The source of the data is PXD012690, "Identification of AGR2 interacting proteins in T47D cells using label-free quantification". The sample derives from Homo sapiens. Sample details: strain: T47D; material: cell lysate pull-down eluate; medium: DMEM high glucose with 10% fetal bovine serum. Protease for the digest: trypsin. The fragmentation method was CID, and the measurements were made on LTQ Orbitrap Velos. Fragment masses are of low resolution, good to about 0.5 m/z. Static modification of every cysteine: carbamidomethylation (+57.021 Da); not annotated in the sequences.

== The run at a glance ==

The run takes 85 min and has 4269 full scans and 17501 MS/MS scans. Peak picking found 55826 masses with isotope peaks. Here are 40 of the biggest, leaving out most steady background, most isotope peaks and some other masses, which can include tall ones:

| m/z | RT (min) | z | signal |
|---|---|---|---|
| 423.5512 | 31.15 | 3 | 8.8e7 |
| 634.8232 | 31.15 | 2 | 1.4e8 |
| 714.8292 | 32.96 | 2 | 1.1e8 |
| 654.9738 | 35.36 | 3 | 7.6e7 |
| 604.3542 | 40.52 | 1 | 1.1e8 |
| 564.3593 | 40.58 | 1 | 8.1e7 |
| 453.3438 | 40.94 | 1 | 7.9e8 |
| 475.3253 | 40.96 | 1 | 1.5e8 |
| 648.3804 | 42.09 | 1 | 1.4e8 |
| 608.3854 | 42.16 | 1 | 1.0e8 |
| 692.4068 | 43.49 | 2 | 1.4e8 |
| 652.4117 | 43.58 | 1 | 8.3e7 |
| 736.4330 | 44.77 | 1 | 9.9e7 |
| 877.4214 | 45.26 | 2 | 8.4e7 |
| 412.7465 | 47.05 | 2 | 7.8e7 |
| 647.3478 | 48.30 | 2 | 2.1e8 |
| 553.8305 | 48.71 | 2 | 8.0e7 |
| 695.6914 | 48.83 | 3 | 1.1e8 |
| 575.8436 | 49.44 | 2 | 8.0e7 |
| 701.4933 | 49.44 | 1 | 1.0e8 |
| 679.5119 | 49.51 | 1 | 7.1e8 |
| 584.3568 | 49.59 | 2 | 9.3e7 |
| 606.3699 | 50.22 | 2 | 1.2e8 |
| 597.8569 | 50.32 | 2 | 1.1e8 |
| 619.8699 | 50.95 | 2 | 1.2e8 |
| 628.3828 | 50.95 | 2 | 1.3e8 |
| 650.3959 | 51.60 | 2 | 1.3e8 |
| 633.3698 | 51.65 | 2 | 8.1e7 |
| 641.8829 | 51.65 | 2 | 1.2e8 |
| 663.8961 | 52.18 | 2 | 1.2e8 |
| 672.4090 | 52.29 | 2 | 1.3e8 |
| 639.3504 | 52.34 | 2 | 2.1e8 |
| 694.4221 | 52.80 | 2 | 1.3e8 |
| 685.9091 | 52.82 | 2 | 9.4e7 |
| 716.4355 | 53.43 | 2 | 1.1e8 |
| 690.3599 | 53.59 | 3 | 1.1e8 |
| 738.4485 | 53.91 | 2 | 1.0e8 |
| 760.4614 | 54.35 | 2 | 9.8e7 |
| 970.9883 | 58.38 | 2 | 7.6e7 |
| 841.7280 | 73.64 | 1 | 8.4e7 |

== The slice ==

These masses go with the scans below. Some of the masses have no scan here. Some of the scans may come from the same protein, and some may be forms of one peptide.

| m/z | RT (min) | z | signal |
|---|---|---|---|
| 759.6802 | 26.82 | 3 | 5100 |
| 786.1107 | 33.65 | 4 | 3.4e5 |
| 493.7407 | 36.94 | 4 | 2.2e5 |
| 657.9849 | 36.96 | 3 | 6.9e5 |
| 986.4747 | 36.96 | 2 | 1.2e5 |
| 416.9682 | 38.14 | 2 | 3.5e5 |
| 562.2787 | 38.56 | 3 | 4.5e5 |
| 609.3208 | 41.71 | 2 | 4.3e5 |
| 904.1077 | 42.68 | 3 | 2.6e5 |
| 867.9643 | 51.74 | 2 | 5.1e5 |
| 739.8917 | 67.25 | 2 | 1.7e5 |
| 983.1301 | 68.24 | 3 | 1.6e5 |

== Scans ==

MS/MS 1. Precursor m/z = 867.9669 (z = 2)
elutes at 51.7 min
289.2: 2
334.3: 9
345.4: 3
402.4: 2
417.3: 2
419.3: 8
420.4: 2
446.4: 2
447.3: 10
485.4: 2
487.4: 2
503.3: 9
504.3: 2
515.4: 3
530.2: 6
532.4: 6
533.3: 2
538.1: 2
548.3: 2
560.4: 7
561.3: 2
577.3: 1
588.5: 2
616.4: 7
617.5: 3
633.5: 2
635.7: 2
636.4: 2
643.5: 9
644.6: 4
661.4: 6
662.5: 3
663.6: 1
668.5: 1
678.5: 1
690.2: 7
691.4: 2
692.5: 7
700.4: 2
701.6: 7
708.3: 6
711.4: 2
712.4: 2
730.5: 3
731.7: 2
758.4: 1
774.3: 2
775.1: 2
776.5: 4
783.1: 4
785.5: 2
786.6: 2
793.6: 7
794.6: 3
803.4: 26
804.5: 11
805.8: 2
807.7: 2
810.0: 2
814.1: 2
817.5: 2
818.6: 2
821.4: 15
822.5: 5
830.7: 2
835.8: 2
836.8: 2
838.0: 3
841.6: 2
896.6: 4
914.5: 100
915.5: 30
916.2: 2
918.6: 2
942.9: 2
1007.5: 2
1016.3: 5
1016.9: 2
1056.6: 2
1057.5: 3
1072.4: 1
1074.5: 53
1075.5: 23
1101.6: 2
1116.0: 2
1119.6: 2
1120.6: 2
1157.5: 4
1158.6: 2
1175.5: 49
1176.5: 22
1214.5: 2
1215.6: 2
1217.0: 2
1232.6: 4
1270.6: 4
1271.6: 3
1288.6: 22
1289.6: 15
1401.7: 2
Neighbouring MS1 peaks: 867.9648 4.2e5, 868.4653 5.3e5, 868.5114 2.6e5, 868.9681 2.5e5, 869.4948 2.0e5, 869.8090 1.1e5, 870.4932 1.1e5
Fragment matches: y5 = 503.3, y6 +L = 616.4, y7 +N = 730.5, y8 +S = 817.5, y9 +P = 914.5, y10 +C = 1074.5, y11 +T = 1175.5, y12 +L = 1288.6, y14²⁺ +YI = 783.1, b3 +LGY = 334.3, b4 +I = 447.3, b5 +L = 560.4, b6 +T = 661.4, b7 +C = 821.4, b11 = 1232.6, y7-H2O = 712.4, y9-H2O = 896.6, y10-NH3 = 1057.5, y11-H2O = 1157.5, y12-H2O = 1270.6, b6-H2O = 643.5, b7-H2O = 803.4, b10-H2O = 1101.6, a4 = 419.3, a5 = 532.4, a7 = 793.6, y5 13C = 504.3, b5 13C = 561.3, y6 13C = 617.5, b6-H2O 13C = 644.6, b6 13C = 662.5, b7-H2O 13C = 804.5, b7 13C = 822.5, y9 13C = 915.5, y10 13C = 1075.5, y11 13C = 1176.5
Peptide: LGYILTCPSNLGTGLR - firm, 99%
Source protein: Creatine kinase U-type, mitochondrial (CKMT1A, P12532) (or a close relative)

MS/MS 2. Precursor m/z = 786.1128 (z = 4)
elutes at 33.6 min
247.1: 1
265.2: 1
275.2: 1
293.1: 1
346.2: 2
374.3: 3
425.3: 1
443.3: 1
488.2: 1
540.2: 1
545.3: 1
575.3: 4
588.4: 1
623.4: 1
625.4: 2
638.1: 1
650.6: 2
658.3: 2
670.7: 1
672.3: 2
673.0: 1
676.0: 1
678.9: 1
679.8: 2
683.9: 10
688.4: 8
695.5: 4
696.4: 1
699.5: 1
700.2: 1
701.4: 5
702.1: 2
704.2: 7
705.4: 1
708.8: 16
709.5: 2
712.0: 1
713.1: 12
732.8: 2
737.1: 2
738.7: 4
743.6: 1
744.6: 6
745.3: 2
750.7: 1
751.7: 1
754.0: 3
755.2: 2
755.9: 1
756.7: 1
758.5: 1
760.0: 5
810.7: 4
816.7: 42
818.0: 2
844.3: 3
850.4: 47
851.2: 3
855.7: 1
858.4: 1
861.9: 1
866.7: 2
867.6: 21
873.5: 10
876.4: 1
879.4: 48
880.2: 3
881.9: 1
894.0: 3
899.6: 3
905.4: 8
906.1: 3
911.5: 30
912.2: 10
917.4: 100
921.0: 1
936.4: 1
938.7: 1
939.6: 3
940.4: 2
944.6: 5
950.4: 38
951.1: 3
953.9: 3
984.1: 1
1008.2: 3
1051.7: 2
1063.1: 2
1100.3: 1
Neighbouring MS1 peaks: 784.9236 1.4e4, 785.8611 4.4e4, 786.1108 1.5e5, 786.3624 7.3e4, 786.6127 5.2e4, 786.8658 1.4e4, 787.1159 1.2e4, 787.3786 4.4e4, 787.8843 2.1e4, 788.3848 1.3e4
Fragment matches: y12²⁺ = 760.0, y15²⁺ +DED = 939.6, y16²⁺ +H = 1008.2, y20³⁺ = 816.7, y21³⁺ +T = 850.4, y22³⁺ +S = 879.4, y23³⁺ +N = 917.4, y24³⁺ +V = 950.4, b3-H2O = 374.3, b5-H2O = 575.3, b15-H2O²⁺ = 867.6
Peptide: EYVNSTSEESHDEDEIRPVQQQDLHR via the M+1 peak - good, 85%; alternatively other - speculative, 15%
Source protein: Outer mitochondrial transmembrane helix translocase (ATAD1, Q8NBU5)

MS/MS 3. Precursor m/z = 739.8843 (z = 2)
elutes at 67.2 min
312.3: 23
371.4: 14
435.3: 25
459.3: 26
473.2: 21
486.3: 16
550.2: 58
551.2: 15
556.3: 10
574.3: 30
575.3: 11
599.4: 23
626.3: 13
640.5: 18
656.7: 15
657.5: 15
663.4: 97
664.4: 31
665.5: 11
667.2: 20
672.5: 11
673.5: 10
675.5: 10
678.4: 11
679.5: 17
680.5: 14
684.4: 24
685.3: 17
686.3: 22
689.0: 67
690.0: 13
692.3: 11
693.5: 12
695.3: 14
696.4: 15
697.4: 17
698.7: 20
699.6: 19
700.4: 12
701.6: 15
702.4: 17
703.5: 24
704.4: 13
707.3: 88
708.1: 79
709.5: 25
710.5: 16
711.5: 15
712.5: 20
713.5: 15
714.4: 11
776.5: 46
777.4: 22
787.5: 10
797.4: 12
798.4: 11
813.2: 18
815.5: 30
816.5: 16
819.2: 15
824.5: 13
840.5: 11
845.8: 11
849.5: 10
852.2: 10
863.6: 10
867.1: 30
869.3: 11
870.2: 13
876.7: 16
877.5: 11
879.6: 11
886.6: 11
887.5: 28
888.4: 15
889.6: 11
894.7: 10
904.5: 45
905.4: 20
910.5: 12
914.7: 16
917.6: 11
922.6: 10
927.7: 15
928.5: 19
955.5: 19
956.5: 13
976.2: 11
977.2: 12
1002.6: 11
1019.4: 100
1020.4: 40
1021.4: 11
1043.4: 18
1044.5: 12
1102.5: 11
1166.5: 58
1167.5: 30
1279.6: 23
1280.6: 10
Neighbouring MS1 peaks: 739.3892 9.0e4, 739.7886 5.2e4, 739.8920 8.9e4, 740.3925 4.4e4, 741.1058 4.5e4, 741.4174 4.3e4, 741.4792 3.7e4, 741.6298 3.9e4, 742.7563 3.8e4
Fragment matches: y3 +M(+15.99)LR = 435.3, y4 +D = 550.2, y5 +I = 663.4, y6 +I = 776.5, y7 +Q = 904.5, y8 +D = 1019.4, y9 +F = 1166.5, y10²⁺ +L = 640.5, y11²⁺ +P = 689.0, b3 +TPL = 312.3, b4 +F = 459.3, b5 +D = 574.3, b6 +Q = 702.4, b7 +I = 815.5, b8 +I = 928.5, y7-NH3 = 887.5, b5-H2O = 556.3, b6-H2O = 684.4, b7-H2O = 797.4, y4 13C = 551.2, b5 13C = 575.3, y5 13C = 664.4, y6 13C = 777.4, b7 13C = 816.5, y7-NH3 13C = 888.4, y7 13C = 905.4, y8 13C = 1020.4, y9 13C = 1167.5
Peptide: TPLFDQIIDM(+15.99)LR via the M+1 peak - good, 90%
Source protein: Delta-1-pyrroline-5-carboxylate synthase (ALDH18A1, P54886)

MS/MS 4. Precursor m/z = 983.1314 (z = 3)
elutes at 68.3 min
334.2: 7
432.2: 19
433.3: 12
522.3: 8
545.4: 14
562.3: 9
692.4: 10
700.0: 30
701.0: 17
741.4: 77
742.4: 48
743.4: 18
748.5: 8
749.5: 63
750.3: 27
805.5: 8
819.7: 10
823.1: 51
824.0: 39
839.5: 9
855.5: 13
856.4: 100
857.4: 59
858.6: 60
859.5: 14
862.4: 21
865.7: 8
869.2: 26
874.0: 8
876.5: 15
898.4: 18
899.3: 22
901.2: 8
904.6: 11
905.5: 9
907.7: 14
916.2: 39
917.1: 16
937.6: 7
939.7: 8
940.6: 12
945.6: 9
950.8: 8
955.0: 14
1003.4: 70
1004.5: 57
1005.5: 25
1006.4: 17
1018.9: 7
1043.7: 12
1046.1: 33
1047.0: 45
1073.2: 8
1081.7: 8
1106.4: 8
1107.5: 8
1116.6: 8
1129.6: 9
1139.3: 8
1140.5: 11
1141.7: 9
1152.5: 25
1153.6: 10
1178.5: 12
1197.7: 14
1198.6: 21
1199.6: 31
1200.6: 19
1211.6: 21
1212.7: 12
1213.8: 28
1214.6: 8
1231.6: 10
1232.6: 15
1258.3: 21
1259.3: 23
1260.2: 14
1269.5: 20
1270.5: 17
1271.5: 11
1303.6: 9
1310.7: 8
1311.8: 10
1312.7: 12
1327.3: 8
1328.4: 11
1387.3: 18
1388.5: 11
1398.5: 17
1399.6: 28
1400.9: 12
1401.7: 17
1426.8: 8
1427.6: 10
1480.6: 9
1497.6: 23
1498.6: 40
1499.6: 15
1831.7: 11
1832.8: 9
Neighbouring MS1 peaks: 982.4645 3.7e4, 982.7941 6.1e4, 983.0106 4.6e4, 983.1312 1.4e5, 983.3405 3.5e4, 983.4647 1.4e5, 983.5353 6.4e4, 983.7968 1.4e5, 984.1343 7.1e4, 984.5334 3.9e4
Fragment matches: y3 +QER = 432.2, y4 +I = 545.4, y6 +PV = 741.4, y7 +D = 856.4, y8 +F = 1003.4, y9 +L = 1116.6, y10 +D = 1231.6, b9 = 876.5, b11 +ET = 1106.4, b12 +Y = 1269.5, b13 +E = 1398.5, b13²⁺ = 700.0, b14 +V = 1497.6, b14²⁺ = 749.5, b15²⁺ +F = 823.1, b16²⁺ +A = 858.6, b17²⁺ +D = 916.2, b19²⁺ +LF = 1046.1, b23²⁺ = 1258.3, y14²⁺ or y7-NH3 = 839.5, y6 13C = 742.4, y7 13C = 857.4, y8 13C = 1004.5, b12 13C = 1270.5
Peptide: TVGM(+15.99)VAGDEETYEVFADLFDPVIQER via the M+1 peak - good, 90%
Source protein: Creatine kinase U-type, mitochondrial (CKMT1A, P12532)

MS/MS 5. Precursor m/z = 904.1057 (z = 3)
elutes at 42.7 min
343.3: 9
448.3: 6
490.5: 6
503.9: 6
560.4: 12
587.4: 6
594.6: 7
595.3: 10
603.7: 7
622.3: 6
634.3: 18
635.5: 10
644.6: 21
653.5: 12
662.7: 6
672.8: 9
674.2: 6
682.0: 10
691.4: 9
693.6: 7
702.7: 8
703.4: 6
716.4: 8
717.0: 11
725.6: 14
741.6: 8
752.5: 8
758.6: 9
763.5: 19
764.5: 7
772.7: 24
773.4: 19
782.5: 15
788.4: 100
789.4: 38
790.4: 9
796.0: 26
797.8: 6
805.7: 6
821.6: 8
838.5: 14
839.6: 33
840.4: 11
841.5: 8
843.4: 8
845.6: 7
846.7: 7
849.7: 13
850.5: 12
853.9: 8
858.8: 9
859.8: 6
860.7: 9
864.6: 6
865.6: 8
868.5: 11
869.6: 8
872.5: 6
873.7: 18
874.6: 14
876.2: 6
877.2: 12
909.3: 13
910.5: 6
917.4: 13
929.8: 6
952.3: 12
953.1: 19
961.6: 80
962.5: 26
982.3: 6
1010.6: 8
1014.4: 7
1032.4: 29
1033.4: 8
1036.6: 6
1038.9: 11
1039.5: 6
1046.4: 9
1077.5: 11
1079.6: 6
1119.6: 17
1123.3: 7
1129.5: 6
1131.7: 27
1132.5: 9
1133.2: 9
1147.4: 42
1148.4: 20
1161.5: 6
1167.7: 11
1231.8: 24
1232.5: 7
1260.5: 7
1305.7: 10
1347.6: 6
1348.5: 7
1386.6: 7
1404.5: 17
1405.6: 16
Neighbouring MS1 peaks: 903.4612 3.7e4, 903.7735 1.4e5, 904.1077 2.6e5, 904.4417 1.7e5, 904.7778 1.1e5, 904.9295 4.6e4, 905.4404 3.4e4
Fragment matches: y4 = 448.3, y8 = 788.4, y9 +E = 917.4, y10 +D = 1032.4, y11 +D = 1147.4, y12 +L = 1260.5, y13 +S = 1347.6, y14 +G = 1404.5, y14²⁺ = 702.7, y15²⁺ +V = 752.5, y16²⁺ +S = 796.0, b8 = 838.5, b9 +A = 909.3, b10²⁺ +P = 503.9, b11 +L = 1119.6, b13 +SV = 1305.7, b13²⁺ = 653.5, b14²⁺ +G = 682.0, b15²⁺ +S = 725.6, b17²⁺ +LD = 839.6, b19²⁺ +DE = 961.6, b23²⁺ = 1131.7, b25²⁺ +AE = 1231.8, y10-H2O = 1014.4, y11-H2O = 1129.5, b13-H2O²⁺ = 644.6, y6 or b6 = 634.3, y7 or b7 = 691.4, y21²⁺ or b21²⁺ = 1038.9, y8 13C = 789.4, b9 13C = 910.5, y10 13C = 1033.4, y11 13C = 1148.4, y14 13C = 1405.6
Peptide: LGQHVVGM(+15.99)APLSVGSLDDEPGGEAETK via the M+1 peak - good, 90%
Source protein: Elongation factor Ts, mitochondrial (TSFM, P43897)

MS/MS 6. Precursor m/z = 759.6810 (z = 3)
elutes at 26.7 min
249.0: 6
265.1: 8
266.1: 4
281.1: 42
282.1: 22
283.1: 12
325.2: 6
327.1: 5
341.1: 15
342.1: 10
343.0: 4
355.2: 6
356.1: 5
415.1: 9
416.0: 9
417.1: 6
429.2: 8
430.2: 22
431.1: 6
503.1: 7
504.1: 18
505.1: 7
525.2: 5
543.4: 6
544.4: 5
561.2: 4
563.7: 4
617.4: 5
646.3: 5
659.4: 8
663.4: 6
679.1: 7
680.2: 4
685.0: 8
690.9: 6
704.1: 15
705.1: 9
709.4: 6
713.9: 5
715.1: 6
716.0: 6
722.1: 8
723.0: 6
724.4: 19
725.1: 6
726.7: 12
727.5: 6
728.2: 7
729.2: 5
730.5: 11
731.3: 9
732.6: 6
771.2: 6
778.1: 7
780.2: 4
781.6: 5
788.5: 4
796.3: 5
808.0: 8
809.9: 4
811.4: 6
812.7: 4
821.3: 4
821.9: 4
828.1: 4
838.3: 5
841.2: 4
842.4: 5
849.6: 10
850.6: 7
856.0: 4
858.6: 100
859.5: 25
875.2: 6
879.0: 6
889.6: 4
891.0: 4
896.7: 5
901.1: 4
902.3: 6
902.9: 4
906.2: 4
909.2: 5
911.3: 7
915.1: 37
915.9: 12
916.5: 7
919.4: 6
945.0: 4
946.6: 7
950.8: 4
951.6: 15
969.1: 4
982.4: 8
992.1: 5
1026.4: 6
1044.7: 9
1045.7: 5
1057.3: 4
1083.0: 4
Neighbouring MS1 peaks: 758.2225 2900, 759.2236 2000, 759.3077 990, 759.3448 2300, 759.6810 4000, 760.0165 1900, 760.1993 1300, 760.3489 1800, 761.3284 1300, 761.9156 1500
Fragment matches: y6 = 704.1, y8 +SQ = 919.4, y9²⁺ +S = 504.1, y15²⁺ = 858.6, y16²⁺ +L = 915.1, y19²⁺ +STA = 1044.7, y20³⁺ +T = 730.5, b6²⁺ = 281.1, y15-H2O²⁺ = 849.6, b5-H2O = 430.2, b5-H2O 13C = 431.1
Peptide: STSTALPPREDDSSQSPNACR via the M+1 peak - firm, 99%
Source protein: Endoplasmic reticulum-Golgi intermediate compartment protein 2 (ERGIC2, Q96RQ1)

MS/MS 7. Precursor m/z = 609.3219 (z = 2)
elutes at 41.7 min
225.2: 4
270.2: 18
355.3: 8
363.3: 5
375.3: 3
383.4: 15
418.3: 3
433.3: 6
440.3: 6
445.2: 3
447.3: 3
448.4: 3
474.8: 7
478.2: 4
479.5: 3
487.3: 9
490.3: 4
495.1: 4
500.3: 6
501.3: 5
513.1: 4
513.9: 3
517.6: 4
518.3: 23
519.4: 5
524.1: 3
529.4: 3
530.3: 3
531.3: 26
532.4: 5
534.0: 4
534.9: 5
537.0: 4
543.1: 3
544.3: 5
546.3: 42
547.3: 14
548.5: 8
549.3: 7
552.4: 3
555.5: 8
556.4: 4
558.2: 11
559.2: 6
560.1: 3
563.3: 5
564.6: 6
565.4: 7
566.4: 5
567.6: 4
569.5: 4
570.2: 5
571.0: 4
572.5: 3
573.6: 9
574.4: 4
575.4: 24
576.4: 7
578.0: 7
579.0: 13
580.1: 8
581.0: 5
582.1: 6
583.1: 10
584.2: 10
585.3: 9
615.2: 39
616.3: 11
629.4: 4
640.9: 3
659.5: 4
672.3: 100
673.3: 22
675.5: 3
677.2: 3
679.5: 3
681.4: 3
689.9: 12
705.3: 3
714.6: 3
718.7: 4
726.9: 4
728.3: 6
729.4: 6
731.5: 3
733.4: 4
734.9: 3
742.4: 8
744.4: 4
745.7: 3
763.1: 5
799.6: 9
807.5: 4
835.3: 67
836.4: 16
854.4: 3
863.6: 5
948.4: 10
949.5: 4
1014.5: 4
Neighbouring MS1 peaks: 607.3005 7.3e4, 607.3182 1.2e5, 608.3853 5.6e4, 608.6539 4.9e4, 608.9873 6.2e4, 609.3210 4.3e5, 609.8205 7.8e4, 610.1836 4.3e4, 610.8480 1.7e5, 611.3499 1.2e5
Fragment matches: y6 = 615.2, y7 +G = 672.3, y8 +Y = 835.3, y9 +L = 948.4, y10²⁺ +L = 531.3, b3 +GVL = 270.2, b4 +L = 383.4, b5 +Y = 546.3, b9 = 854.4, b10 +C = 1014.5, y5-H2O = 500.3, a4 = 355.3, a6 = 575.4, y5 or a5 = 518.3, b5 13C = 547.3, y6 13C = 616.3, y7 13C = 673.3, y8 13C = 836.4, y9 13C = 949.5
Peptide: GVLLYGPPGCGK - firm, 99%
Source protein: Outer mitochondrial transmembrane helix translocase (ATAD1, Q8NBU5)

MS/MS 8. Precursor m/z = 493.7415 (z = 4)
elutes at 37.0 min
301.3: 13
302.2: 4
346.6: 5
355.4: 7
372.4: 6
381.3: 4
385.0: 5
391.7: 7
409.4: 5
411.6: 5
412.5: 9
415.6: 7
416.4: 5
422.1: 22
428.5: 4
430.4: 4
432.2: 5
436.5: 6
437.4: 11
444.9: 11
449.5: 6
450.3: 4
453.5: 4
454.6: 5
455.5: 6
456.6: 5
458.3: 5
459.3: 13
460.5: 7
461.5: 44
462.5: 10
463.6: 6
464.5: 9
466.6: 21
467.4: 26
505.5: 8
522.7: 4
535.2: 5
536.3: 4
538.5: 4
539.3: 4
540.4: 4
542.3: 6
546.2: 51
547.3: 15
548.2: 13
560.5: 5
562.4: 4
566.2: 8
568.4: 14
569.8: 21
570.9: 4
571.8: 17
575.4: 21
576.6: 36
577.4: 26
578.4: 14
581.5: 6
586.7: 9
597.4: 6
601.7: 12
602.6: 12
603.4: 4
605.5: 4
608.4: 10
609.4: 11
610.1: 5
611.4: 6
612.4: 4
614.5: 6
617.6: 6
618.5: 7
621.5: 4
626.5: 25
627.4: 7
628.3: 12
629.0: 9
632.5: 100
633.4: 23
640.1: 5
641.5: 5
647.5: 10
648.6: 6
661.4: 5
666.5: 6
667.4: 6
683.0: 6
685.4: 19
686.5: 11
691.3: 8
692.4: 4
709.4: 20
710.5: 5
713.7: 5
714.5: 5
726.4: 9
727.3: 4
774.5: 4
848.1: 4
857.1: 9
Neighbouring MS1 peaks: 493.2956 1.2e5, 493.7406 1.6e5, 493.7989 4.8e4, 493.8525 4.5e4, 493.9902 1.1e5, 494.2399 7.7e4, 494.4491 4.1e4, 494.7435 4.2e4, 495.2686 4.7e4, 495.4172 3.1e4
Fragment matches: y4 = 459.3, y5 +S = 546.2, y6 +Y = 709.4, b9²⁺ = 575.4, b10²⁺ +N = 632.5, y5 13C = 547.3
Peptide: EYMEEEIPKNYSIAQK - firm, 99%
Source protein: Transformation/transcription domain-associated protein (TRRAP, Q9Y4A5)

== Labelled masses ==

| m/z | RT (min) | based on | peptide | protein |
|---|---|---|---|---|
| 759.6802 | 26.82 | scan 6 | STSTALPPREDDSSQSPNACR via the M+1 peak | ERGIC2 |
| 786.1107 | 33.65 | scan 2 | EYVNSTSEESHDEDEIRPVQQQDLHR via the M+1 peak | ATAD1 |
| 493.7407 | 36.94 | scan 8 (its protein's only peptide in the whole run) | EYMEEEIPKNYSIAQK | TRRAP (rests on one peptide) |
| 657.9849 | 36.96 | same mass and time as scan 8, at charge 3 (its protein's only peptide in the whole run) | EYMEEEIPKNYSIAQK | TRRAP (rests on one peptide) |
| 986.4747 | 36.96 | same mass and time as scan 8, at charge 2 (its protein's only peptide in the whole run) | EYMEEEIPKNYSIAQK | TRRAP (rests on one peptide) |
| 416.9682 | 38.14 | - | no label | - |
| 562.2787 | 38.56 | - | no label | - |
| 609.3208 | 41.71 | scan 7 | GVLLYGPPGCGK | ATAD1 |
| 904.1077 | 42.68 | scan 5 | LGQHVVGM(+15.99)APLSVGSLDDEPGGEAETK via the M+1 peak | TSFM |
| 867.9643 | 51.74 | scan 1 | LGYILTCPSNLGTGLR | CKMT1A (or a close relative) |
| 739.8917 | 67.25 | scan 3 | TPLFDQIIDM(+15.99)LR via the M+1 peak | ALDH18A1 |
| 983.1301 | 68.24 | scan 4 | TVGM(+15.99)VAGDEETYEVFADLFDPVIQER via the M+1 peak | CKMT1A |

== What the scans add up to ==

- Scans 1 and 4: 2 peptides of Creatine kinase U-type, mitochondrial (CKMT1A, P12532). These scans cover residues 104-129 and 310-325 of its 417 residues. 1 of the peptides could also come from a close relative.
- Scans 2 and 7: 2 peptides of Outer mitochondrial transmembrane helix translocase (ATAD1, Q8NBU5). These scans cover residues 128-139 and 313-338 of its 361 residues.